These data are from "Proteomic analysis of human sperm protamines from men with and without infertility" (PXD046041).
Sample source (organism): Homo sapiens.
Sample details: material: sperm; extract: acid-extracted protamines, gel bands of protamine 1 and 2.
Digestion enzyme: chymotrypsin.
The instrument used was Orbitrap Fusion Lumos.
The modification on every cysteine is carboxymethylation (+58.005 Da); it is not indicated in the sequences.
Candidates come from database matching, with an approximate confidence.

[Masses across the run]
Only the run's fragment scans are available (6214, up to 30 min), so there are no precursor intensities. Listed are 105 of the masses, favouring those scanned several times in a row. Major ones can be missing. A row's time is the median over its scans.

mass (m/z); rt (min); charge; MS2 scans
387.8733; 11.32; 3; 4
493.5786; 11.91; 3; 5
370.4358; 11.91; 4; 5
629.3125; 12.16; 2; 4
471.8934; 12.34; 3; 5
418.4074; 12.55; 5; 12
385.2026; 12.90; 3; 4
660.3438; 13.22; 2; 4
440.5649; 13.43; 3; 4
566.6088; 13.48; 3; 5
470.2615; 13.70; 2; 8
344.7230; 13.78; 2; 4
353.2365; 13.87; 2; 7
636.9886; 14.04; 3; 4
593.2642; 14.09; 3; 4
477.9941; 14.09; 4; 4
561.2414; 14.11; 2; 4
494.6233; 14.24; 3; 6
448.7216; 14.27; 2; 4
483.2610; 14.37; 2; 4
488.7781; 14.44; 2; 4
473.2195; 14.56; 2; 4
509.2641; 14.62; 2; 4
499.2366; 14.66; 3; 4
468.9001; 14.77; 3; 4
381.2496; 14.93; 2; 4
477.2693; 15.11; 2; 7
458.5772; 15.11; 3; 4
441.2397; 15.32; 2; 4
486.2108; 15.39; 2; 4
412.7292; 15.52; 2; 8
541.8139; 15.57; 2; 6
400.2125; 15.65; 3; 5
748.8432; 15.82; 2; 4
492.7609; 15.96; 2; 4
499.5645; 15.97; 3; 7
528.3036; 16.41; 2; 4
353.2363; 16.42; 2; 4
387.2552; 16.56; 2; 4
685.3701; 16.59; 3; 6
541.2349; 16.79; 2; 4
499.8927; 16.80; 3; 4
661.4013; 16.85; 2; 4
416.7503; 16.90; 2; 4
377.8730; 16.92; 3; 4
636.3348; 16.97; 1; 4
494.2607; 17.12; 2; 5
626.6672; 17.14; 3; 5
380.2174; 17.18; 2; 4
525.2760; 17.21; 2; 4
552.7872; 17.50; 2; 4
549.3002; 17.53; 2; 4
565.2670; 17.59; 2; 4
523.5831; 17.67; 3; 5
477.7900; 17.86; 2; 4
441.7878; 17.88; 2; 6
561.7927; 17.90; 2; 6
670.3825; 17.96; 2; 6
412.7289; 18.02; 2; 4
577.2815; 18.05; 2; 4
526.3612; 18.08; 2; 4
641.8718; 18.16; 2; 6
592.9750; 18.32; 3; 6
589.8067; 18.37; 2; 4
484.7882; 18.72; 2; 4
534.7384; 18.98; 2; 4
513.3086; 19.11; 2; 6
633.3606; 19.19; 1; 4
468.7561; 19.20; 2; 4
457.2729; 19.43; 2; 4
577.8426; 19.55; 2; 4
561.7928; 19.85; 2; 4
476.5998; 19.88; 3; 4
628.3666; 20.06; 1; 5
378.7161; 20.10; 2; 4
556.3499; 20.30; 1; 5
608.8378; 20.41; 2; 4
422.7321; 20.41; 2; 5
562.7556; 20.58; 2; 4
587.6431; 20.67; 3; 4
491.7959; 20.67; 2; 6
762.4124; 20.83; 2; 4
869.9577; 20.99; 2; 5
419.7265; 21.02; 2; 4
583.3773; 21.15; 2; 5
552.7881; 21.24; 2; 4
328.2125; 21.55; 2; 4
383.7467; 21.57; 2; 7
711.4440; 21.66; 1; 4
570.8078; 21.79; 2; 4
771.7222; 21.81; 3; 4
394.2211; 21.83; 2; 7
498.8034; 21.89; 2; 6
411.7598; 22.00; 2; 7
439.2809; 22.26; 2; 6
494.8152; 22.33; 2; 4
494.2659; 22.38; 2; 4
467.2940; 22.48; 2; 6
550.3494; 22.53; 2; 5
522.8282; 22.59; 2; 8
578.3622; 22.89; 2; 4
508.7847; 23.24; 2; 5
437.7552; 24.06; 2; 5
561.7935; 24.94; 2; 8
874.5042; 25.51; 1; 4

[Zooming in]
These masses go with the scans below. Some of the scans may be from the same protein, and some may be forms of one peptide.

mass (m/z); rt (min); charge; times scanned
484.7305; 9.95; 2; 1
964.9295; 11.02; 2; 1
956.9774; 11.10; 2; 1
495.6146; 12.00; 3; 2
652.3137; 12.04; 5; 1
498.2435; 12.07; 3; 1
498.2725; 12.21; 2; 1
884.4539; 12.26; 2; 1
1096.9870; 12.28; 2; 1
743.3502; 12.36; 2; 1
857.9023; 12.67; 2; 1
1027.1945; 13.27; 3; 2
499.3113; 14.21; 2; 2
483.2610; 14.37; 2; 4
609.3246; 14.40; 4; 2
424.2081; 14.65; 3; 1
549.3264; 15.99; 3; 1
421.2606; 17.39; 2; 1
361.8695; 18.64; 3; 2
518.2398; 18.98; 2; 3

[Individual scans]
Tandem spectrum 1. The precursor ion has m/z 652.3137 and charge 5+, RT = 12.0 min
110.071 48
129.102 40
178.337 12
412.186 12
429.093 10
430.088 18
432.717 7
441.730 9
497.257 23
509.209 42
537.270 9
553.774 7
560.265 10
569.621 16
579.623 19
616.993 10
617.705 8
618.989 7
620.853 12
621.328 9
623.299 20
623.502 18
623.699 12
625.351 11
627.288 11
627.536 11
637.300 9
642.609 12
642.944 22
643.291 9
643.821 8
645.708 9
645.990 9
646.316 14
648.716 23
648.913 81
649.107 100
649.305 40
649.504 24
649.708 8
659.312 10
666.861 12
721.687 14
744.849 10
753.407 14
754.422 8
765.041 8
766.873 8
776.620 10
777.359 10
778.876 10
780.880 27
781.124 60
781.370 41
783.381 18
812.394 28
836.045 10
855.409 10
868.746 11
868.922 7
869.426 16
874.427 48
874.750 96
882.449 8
Peak labels:
648.913 p-NH3^5+
874.427 y23^3+
110.071 immonium H
509.209 b5
812.394 y21^3+
648.716 p-H2O^5+
497.257 y4
642.944 b18^3+ M+1
783.381 y20^3+
721.687 y18^3+
753.407 y6
642.609 b18^3+
412.186 b8^2+
666.861 y11^2+
625.351 y5
855.409 y22^3+
777.359 b15^2+
637.300 b6
441.730 y7^2+
882.449 y7
553.774 y9^2+
Candidate peptides:
1) HGENAKGESGQSTNREQDLLSHEQKGRHQ (probable, 90%)

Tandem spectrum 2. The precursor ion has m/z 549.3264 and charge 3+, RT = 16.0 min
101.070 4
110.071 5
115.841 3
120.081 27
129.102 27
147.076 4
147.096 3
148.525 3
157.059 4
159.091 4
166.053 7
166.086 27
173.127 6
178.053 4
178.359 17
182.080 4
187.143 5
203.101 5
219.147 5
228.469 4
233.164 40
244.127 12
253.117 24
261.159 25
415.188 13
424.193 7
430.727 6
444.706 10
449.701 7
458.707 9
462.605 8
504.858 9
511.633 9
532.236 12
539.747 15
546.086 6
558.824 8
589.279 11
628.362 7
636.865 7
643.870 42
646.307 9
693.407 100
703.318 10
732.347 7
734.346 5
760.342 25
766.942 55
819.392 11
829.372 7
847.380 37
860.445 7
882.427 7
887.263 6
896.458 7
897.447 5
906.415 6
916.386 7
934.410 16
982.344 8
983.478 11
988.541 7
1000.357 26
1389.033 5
Peak labels:
693.407 y12^2+
766.942 y13^2+
643.870 y11^2+
233.164 a2
120.081 immonium F
261.159 b2
511.633 y13^3+
462.605 y12^3+
558.824 y9^2+
732.347 y6
860.445 y7
988.541 y8
430.727 y7^2+
Candidate peptides:
1) IFVGIKKKEERADL (secure, 99%)

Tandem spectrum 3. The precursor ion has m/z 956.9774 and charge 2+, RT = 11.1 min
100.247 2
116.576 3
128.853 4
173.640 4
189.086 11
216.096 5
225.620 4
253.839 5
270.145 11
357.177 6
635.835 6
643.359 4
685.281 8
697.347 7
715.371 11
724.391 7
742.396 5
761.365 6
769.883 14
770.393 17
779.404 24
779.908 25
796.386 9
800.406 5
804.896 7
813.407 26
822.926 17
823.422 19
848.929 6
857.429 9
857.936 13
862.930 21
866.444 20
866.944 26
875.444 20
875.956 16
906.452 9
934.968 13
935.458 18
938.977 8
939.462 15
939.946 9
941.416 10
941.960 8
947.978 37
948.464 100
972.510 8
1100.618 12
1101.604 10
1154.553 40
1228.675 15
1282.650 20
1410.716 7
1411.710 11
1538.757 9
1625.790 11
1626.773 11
Peak labels:
948.464 p-NH3^2+
1154.553 y11
947.978 p-H2O^2+
866.944 b18^2+ M+1
813.407 y16^2+
779.908 b16^2+ M+1
779.404 b16^2+
862.930 y17^2+
1282.650 y12
866.444 b18^2+
823.422 b17^2+ M+1
770.393 b16-H2O^2+
822.926 b17^2+
1228.675 b12
769.883 y15^2+
857.936 b18-NH3^2+
1100.618 b11
270.145 b3-H2O
715.371 b15^2+
1411.710 y13 M+1
189.086 b2
1625.790 y16
941.416 y9
857.429 b18-H2O^2+
906.452 y18^2+
1538.757 y15
972.510 b10
685.281 y7
697.347 y13-NH3^2+
804.896 y16-NH3^2+
1410.716 y13
761.365 y15-NH3^2+
357.177 b4-H2O
216.096 internal-SQ
643.359 b13^2+
Candidate peptides:
1) TSVSGAQKGRKQGGSQSSY (secure, 99%)

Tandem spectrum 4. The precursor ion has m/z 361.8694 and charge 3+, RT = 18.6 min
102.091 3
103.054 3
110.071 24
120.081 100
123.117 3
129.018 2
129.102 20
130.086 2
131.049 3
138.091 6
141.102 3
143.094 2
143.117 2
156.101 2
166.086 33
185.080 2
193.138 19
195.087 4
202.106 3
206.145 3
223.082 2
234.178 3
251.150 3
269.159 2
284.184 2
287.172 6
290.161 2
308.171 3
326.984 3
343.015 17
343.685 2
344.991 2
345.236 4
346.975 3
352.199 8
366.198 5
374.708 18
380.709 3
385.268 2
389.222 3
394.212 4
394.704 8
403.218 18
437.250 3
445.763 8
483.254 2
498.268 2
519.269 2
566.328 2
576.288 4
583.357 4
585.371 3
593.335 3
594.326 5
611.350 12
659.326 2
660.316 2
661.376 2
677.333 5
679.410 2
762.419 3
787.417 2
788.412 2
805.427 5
Peak labels:
120.081 immonium F
166.086 y1
110.071 immonium H
403.218 b8^2+
374.708 b7^2+
611.350 b6
394.704 b8-NH3^2+
287.172 b3
805.427 b8
366.198 b7-NH3^2+
594.326 b6-NH3
195.087 internal-HG
583.357 a6
394.212 b8-H2O^2+
251.150 internal-LH
593.335 b6-H2O
308.171 internal-LHG
519.269 internal-PNLHG
787.417 b8-H2O
498.268 b5
269.159 b3-H2O
Candidate peptides:
1) KTGPNLHGLF (secure, 99%)

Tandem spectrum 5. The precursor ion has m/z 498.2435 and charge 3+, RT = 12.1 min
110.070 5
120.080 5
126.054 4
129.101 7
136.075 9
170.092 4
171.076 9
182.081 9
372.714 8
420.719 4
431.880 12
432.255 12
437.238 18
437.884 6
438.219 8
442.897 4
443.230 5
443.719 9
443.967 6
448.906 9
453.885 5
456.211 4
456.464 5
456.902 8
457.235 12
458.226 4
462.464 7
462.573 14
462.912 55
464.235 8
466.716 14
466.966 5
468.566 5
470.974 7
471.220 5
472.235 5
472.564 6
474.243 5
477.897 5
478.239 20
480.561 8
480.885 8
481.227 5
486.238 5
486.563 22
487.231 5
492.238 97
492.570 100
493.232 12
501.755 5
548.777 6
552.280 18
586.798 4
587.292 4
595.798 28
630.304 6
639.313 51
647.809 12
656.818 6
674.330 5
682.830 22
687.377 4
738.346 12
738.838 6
Peak labels:
492.570 p-NH3^3+
492.238 p-H2O^3+
639.313 y10^2+
595.798 y9^2+
682.830 y11^2+
552.280 y8^2+
437.238 y6^2+
647.809 b11-NH3^2+
136.075 immonium Y
182.081 y1
372.714 y5^2+
630.304 y10-H2O^2+
501.755 y7^2+
110.070 immonium H
587.292 y9-NH3^2+
586.798 y9-H2O^2+
Candidate peptides:
1) QSSSTEERRLHY (secure, 99%)

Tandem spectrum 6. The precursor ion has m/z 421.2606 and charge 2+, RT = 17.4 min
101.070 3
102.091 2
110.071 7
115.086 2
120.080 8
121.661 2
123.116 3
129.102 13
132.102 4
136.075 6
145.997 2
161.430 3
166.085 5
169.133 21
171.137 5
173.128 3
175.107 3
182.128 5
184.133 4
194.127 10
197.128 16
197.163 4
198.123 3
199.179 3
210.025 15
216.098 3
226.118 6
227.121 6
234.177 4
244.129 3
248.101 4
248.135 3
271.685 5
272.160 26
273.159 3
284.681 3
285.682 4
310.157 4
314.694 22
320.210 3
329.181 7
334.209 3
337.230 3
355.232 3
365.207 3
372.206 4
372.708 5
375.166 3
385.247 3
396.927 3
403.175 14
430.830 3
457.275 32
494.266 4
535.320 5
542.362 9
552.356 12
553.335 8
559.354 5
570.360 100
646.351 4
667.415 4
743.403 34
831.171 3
Peak labels:
570.360 b5
457.275 b4
272.160 y3
542.362 a5
553.335 b5-NH3
329.181 internal-SQL
667.415 b6
285.682 b5^2+
334.209 b6^2+
385.247 y4
355.232 internal-QLL
198.123 b2-H2O
175.107 y2
101.070 immonium Q
Candidate peptides:
1) KSQLLPVG (favoured, 65%)

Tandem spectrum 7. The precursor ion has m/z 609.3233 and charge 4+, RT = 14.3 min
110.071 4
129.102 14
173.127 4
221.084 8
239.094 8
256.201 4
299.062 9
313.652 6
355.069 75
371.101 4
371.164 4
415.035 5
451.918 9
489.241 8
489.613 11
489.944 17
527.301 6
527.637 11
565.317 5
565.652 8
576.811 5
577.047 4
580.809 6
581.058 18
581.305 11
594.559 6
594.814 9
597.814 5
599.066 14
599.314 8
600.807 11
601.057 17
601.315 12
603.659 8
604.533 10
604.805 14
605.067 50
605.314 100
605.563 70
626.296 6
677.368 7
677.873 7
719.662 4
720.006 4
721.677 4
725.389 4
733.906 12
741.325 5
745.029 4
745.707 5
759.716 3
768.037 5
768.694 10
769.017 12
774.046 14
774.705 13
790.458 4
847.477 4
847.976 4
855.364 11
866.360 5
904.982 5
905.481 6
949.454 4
Peak labels:
605.314 p-NH3^4+ M+1
605.563 p-NH3^4+ M+2
605.067 p-NH3^4+
489.944 b12^3+ M+1
604.805 p-H2O^4+
733.906 b12^2+
489.613 b12^3+
855.364 y7
527.637 b13^3+ M+1
451.918 b11^3+
603.659 b15^3+
489.241 y4
565.652 b14^3+ M+1
677.873 b11^2+ M+1
677.368 b11^2+
626.296 y5
313.652 y5^2+
905.481 b15^2+ M+1
527.301 b13^3+
565.317 b14^3+
741.325 y6
904.982 b15^2+
790.458 b13^2+
847.976 b14^2+ M+1
110.071 immonium H
725.389 b12-NH3^2+
847.477 b14^2+
371.164 y6^2+
Candidate peptides:
1) RRNVKRTSPEELLNDHAREN (probable, 90%)

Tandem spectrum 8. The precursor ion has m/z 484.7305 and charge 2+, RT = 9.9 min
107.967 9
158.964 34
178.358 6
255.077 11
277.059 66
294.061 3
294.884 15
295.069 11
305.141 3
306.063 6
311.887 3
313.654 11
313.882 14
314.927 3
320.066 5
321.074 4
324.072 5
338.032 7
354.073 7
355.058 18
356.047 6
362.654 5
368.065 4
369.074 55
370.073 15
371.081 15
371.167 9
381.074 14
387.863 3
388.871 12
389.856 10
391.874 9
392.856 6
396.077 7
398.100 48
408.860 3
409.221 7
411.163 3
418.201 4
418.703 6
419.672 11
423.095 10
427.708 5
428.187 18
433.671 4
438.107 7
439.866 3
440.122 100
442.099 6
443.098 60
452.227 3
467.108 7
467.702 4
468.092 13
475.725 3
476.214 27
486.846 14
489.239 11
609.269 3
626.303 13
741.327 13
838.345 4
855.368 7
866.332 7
Against scan 7, this peptide measures about 1465.82 Da lighter. Recurring here: that scan's y4, y5, y5^2+, y6, y6^2+ and y7.
Peak labels:
476.214 p-NH3^2+
428.187 y7^2+
626.303 y5
741.327 y6
489.239 y4
313.654 y5^2+
419.672 y7-NH3^2+
371.167 y6^2+
855.368 y7
418.703 b7^2+
362.654 y6-NH3^2+
418.201 y3
838.345 y7-NH3
305.141 y5-NH3^2+
609.269 y5-NH3
475.725 p-H2O^2+
Candidate peptides:
1) LNDHAREN (secure, 99%)

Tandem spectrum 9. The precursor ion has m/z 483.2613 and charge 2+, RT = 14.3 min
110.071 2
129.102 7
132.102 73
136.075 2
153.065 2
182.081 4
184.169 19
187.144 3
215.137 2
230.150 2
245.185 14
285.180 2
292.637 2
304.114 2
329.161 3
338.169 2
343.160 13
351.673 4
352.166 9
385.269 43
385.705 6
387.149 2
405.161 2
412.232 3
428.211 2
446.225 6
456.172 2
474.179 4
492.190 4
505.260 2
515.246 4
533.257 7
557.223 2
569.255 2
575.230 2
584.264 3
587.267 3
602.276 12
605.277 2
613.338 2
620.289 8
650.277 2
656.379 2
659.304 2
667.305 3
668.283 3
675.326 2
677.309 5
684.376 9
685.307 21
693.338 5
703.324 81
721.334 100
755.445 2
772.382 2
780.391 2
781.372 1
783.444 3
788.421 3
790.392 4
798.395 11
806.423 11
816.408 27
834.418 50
Peak labels:
721.334 b7
703.324 b7-H2O
132.102 y1
834.418 b8
816.408 b8-H2O
245.185 y2
602.276 b6-H2O
806.423 a8
352.166 b7-H2O^2+
620.289 b6
533.257 b5
446.225 b4
693.338 a7
515.246 b5-H2O
187.144 internal-TI-CO
405.161 internal-TSES
215.137 internal-TI
505.260 a5
428.211 b4-H2O
230.150 b2
304.114 internal-SES
Candidate peptides:
1) KTSESSTIL (probable, 95%)

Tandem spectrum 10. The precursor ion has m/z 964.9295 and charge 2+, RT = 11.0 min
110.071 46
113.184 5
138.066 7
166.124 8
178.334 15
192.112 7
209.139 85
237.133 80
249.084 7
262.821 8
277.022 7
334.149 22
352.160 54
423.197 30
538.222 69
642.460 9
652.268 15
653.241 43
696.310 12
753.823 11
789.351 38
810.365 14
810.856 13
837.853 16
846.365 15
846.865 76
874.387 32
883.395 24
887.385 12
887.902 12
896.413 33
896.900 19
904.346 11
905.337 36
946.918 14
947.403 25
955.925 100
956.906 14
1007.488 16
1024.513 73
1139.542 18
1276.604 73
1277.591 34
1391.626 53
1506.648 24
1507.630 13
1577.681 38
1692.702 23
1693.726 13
Peak labels:
955.925 p-H2O^2+
209.139 a2
237.133 b2
846.865 y14^2+
1276.604 y10
1024.513 y8
538.222 b5
352.160 b3
1391.626 y11
110.071 immonium H
653.241 b6
789.351 y13^2+
1577.681 y13
905.337 b8
874.387 b15^2+
423.197 b4
1506.648 y12
1692.702 y14
334.149 b3-H2O
1139.542 y9
837.853 y14-H2O^2+
1007.488 y8-NH3
810.365 b14^2+
887.385 y15-H2O^2+
696.310 y11^2+
753.823 y12^2+
Candidate peptides:
1) HVDAN(+0.98)DHDQSRKSQQY (secure, 99%)

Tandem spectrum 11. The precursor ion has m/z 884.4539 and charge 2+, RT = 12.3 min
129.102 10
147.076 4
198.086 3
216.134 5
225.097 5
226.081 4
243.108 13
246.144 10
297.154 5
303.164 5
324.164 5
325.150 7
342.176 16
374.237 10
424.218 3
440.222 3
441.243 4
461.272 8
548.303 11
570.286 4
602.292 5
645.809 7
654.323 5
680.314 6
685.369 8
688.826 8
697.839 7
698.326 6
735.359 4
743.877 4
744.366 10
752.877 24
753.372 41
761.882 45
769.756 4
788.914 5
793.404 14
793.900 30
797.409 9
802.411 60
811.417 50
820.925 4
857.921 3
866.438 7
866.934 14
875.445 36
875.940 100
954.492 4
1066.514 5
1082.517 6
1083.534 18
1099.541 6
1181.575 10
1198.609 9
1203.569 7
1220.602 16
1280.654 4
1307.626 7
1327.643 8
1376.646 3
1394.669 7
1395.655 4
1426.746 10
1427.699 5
Peak labels:
875.940 p-NH3^2+
802.411 b14-H2O^2+
811.417 b14^2+
761.882 b13^2+
753.372 b13-NH3^2+
875.445 p-H2O^2+
752.877 b13-H2O^2+
1083.534 b9
1220.602 b10
342.176 b3
243.108 b2
548.303 y5
1426.746 y12
1181.575 y10-NH3
246.144 y2
374.237 y3
1198.609 y10
461.272 y4
688.826 b12-H2O^2+
1327.643 y11
685.369 y6
1203.569 b10-NH3
1394.669 b12
1307.626 b11
645.809 b11-NH3^2+
325.150 b3-NH3
697.839 b12^2+
1099.541 y9
1082.517 y9-NH3
324.164 b3-H2O
602.292 b10-NH3^2+
225.097 b2-H2O
216.134 internal-SK
1066.514 b9-NH3
654.323 b11^2+
303.164 internal-SSK
570.286 b5
226.081 b2-NH3
954.492 b8
147.076 y1
441.243 b4
1376.646 b12-H2O
424.218 b4-NH3
440.222 internal-HSSK
Candidate peptides:
1) QNVVEVREEHSSKVQ (secure, 99%)

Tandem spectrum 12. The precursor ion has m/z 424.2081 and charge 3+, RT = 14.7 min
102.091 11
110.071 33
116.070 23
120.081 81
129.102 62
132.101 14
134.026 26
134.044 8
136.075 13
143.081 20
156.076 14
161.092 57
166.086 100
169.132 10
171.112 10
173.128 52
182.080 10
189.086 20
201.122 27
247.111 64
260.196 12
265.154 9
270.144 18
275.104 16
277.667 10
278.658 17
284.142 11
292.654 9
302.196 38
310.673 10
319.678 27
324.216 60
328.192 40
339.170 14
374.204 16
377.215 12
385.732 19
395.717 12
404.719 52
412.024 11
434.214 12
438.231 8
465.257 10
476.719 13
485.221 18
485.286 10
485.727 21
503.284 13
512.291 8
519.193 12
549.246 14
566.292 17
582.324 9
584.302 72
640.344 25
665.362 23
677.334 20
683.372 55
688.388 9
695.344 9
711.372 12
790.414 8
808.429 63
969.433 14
Peak labels:
808.429 y7
161.092 a2
404.719 y7^2+
110.071 immonium H
640.344 y5
485.727 y8^2+ M+1
189.086 b2
677.334 internal-PAHQDK
485.221 y8^2+
969.433 y8
132.101 y1
476.719 y8-NH3^2+
503.284 y4
711.372 y6
434.214 internal-PAHQ
395.717 y7-H2O^2+
260.196 y2
790.414 y7-H2O
Candidate peptides:
1) TSLCPAHQDKL (secure, 99%)

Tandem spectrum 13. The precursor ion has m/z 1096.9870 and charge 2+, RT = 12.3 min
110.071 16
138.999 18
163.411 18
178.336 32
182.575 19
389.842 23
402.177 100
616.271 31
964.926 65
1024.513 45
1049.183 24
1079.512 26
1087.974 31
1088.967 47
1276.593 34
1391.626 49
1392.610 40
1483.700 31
Relative to scan 10, the neutral mass is about 264.12 Da heavier. The peaks in common include that scan's y8, y10 and y11. Shifted by that mass: scan 10's b3 to 616.271 (b5 here).
Peak labels:
402.177 b3
964.926 y16^2+
1391.626 y11
1024.513 y8
1276.593 y10
1087.974 p-H2O^2+
616.271 b5
110.071 immonium H
Candidate peptides:
1) TYHVDAN(+0.98)DHDQSRKSQQY (probable, 90%)

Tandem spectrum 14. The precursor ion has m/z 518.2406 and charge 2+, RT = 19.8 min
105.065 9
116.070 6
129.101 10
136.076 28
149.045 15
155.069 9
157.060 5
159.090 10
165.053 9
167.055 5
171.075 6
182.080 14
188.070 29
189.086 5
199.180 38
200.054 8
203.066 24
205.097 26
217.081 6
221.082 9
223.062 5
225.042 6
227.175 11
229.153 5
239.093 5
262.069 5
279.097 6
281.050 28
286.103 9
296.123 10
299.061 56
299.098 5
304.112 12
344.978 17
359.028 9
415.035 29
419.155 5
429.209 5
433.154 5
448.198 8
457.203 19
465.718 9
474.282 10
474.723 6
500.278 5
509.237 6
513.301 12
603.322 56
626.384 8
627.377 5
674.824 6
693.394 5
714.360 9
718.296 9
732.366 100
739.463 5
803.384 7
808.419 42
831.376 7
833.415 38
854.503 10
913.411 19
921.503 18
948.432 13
Peak labels:
732.366 y5
603.322 y4
833.415 y6
205.097 y1
203.066 b2
948.432 y7
304.112 b3
159.090 immonium W
474.282 y3
718.296 b6
714.360 y5-H2O
286.103 b3-H2O
465.718 y7-H2O^2+
803.384 a7
831.376 b7
474.723 y7^2+
509.237 p-H2O^2+
433.154 b4
Candidate peptides:
1) SN(+0.98)TEERLW (secure, 99%)

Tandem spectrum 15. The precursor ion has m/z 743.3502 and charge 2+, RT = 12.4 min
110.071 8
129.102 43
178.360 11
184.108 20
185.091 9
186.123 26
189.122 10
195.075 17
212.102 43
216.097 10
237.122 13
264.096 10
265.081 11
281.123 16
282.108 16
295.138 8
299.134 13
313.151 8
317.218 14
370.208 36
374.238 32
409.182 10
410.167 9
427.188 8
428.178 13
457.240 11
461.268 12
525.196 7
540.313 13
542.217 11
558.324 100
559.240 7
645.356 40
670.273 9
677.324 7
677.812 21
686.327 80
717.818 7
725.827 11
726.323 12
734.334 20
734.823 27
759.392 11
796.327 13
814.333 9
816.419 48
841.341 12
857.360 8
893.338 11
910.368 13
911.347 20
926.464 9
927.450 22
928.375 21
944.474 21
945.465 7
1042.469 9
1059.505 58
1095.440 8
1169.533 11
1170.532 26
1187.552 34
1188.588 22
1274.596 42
Peak labels:
558.324 y6
686.327 y14^2+
1059.505 y11
816.419 y9
212.102 b2
1274.596 y13
645.356 y7
370.208 internal-PSGK
1187.552 y12
374.238 y4
1170.532 y12-NH3
186.123 internal-GK
927.450 y10-NH3
944.474 y10
928.375 b9
911.347 b9-NH3
184.108 a2
734.334 p-H2O^2+
195.075 b2-NH3
281.123 b3-H2O
282.108 b3-NH3
317.218 y3
428.178 internal-PSQD
540.313 y6-H2O
910.368 b9-H2O
299.134 b3
461.268 y5
841.341 b8
542.217 b5
759.392 y8
216.097 internal-SQ
409.182 b4-H2O
189.122 y2
1042.469 y11-NH3
185.091 internal-PS
670.273 b6
926.464 y10-H2O
410.167 b4-NH3
1095.440 b11-NH3
427.188 b4
313.151 internal-PSQ
295.138 internal-PSQ-H2O
525.196 b5-NH3
677.324 y14-H2O^2+
Candidate peptides:
1) NPSQDQGNSPSGKGL (uncertain, 50%)
2) NPSQDQGNSPSGKGI (uncertain, 50%)
The sequence fits with Ile and with Leu.

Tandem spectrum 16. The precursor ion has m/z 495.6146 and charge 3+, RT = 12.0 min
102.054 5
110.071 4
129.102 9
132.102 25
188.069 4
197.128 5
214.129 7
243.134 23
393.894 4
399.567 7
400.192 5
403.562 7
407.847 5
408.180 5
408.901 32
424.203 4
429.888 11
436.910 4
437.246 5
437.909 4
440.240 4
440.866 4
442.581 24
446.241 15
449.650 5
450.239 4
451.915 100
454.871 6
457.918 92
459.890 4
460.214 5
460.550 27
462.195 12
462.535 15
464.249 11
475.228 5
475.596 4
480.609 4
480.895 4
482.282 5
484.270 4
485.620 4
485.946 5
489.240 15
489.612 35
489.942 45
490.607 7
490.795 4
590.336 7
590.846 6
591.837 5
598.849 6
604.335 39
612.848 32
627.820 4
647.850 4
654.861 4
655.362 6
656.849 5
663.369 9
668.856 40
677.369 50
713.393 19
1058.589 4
Peak labels:
677.369 b11^2+
489.942 p-NH3^3+
668.856 b11-NH3^2+
604.335 b10-NH3^2+
489.612 p-H2O^3+
612.848 b10^2+
132.102 y1
243.134 y2-H2O
214.129 b3^2+
102.054 immonium E
1058.589 y9
490.795 b8-H2O^2+
Candidate peptides:
1) RRNVKRTSPEEL (uncertain, 50%)

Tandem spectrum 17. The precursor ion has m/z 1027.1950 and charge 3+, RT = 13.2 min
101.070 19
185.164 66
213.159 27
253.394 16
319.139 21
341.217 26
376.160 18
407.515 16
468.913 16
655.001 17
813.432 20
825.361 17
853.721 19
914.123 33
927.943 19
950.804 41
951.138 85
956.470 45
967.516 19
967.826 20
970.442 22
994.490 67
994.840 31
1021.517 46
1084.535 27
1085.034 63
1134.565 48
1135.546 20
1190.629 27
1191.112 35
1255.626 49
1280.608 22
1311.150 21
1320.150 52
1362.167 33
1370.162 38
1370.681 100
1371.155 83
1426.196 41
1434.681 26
Peak labels:
185.164 a2
1085.034 y18^2+ M+1
1021.517 p-NH3^3+
956.470 y24^3+
1084.535 y18^2+
213.159 b2
341.217 b3
970.442 y8
1311.150 y22-NH3^2+
319.139 y2
813.432 b7
101.070 immonium Q
927.943 y15^2+
376.160 y3
Candidate peptides:
1) VLQTEELVANKQQRETKNSHQNKGHY (probable, 90%)

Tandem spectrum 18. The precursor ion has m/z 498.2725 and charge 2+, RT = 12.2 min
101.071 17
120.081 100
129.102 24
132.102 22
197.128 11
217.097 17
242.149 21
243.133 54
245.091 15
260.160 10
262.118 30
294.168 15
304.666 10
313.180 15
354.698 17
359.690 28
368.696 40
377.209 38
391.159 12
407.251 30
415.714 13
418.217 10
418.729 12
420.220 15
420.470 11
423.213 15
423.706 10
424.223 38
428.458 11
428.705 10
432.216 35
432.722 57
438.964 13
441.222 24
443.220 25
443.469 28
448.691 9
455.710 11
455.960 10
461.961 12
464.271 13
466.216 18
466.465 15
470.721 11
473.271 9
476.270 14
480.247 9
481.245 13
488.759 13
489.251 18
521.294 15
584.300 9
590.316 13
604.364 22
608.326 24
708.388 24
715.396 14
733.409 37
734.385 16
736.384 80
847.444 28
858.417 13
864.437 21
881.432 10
Peak labels:
736.384 b7
432.722 b8^2+
243.133 y2-NH3
368.696 b7^2+
407.251 b3
359.690 b7-H2O^2+
608.326 b6
708.388 a7
132.102 y1
242.149 y2-H2O
864.437 b8
101.071 immonium Q
294.168 b2
420.220 y8^2+
521.294 b5
590.316 b6-H2O
464.271 b4
304.666 b6^2+
260.160 y2
Candidate peptides:
1) RHLGGSQQL (secure, 99%)

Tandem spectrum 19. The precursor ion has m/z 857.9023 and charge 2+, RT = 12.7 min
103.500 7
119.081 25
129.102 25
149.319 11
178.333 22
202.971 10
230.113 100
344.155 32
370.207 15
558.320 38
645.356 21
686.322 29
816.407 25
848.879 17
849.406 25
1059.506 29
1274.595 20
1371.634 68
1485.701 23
Peak labels:
230.113 b2
1371.634 y14
558.320 y6
344.155 b3
686.322 y14^2+
1059.506 y11
816.407 y9
1485.701 y15
645.356 y7
1274.595 y13
370.207 internal-PSGK
Candidate peptides:
1) TQNPSQDQGNSPSGKGL (uncertain, 45%)
2) TQNPSQDQGNSPSGKGI (uncertain, 45%)
The sequence fits with Ile and with Leu.

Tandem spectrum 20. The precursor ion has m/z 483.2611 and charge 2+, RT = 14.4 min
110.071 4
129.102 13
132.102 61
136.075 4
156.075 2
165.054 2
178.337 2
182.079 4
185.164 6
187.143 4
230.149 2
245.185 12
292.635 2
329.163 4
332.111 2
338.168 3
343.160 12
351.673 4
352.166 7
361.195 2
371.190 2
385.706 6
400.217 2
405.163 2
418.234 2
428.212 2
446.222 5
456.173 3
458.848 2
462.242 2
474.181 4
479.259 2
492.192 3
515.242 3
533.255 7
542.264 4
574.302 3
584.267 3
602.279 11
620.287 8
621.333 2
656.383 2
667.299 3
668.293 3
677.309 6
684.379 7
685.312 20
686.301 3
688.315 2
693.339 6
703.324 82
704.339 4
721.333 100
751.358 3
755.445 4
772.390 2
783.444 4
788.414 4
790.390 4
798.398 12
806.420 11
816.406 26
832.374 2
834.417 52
Same precursor as scan 9 and at about the same time. Recurring here: that scan's b2, b4, b5, b6, b7, b8, y1 and y2.
Peak labels:
721.333 b7
703.324 b7-H2O
132.102 y1
834.417 b8
816.406 b8-H2O
245.185 y2
806.420 a8
602.279 b6-H2O
620.287 b6
352.166 b7-H2O^2+
533.255 b5
693.339 a7
446.222 b4
515.242 b5-H2O
405.163 internal-TSES
230.149 b2
428.212 b4-H2O
Candidate peptides:
1) KTSESSTIL (secure, 99%)

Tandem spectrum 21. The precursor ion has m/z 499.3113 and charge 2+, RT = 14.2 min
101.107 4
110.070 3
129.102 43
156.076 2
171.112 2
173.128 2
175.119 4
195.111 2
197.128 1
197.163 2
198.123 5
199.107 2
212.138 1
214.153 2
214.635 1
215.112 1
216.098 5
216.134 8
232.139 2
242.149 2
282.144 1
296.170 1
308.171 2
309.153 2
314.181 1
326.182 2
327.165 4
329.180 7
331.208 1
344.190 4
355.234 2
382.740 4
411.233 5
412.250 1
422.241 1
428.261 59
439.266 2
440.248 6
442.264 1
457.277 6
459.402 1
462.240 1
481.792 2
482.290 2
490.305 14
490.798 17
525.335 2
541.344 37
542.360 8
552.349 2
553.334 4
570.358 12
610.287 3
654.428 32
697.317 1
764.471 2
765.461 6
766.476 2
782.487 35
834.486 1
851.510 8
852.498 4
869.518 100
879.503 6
Peak labels:
869.518 y8
428.261 y4
541.344 y5
782.487 y7
654.428 y6
490.798 p-NH3^2+
490.305 p-H2O^2+
570.358 b5
851.510 y8-H2O
216.134 b2
329.180 internal-SQL
765.461 y7-NH3
440.248 b4-NH3
457.277 b4
216.098 internal-SQ
411.233 y4-NH3
198.123 b2-H2O
327.165 b3-NH3
175.119 y1
852.498 y8-NH3
344.190 b3
101.107 a1
553.334 b5-NH3
552.349 b5-H2O
766.476 b7
326.182 b3-H2O
199.107 b2-NH3
232.139 y2
355.234 internal-QLL
242.149 internal-QL
439.266 b4-H2O
214.153 internal-QL-CO
314.181 y3-NH3
215.112 y2-NH3
442.264 internal-SQLL
412.250 b8^2+
214.635 y4^2+
331.208 y3
197.128 internal-PV
Candidate peptides:
1) KSQLLPVGR (secure, 99%)

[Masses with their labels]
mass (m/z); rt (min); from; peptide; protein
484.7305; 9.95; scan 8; LNDHAREN; SPANXB1 (or a close relative)
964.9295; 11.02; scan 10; HVDAN(+0.98)DHDQSRKSQQY; SEMG1
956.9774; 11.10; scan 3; TSVSGAQKGRKQGGSQSSY; SEMG1
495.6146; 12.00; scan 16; RRNVKRTSPEEL (only a guess); SPANXB1 (or a close relative), if the peptide is right
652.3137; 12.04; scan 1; HGENAKGESGQSTNREQDLLSHEQKGRHQ; SEMG1
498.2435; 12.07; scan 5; QSSSTEERRLHY; SEMG1
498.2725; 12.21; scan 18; RHLGGSQQL; SEMG1
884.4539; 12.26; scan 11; QNVVEVREEHSSKVQ; SEMG1
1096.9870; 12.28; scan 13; TYHVDAN(+0.98)DHDQSRKSQQY; SEMG1
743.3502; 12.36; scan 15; NPSQDQGNSPSGKGL (I or L uncertain); SEMG1 (or a close relative)
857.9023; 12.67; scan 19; TQNPSQDQGNSPSGKGL (I or L uncertain); SEMG1 (or a close relative)
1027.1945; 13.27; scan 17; VLQTEELVANKQQRETKNSHQNKGHY; SEMG1
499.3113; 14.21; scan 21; KSQLLPVGR; SPESP1
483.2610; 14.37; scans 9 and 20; KTSESSTIL; SPANXB1 (or a close relative)
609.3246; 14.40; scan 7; RRNVKRTSPEELLNDHAREN; SPANXB1
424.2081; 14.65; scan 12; TSLCPAHQDKL; SEMG1
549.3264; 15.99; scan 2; IFVGIKKKEERADL; CYCS
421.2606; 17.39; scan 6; KSQLLPVG (uncertain); SPESP1, if the peptide is right
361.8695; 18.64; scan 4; KTGPNLHGLF; CYCS
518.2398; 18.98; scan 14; SN(+0.98)TEERLW; SEMG1

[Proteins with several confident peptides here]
- Scans 1, 3, 5, 10, 11, 12, 13, 14, 15, 17, 18 and 19: 12 peptides of Semenogelin-1 (SEMG1, P04279). These scans cover residues 68-85, 98-106, 139-155, 160-167, 176-246, 289-300 and 399-427 of its 462 residues. 2 of the peptides could also come from a close relative.
- Scans 2 and 4: 2 peptides of Cytochrome c (CYCS, P99999). These scans cover residues 28-37 and 82-95 of its 105 residues.
- Scans 7, 8, 9 and 20: 3 peptides of Sperm protein associated with the nucleus on the X chromosome B1 (SPANXB1, Q9NS25). These scans cover residues 49-57 and 62-81 of its 103 residues. 2 of the peptides could also come from a close relative. Scan 16 may belong here too.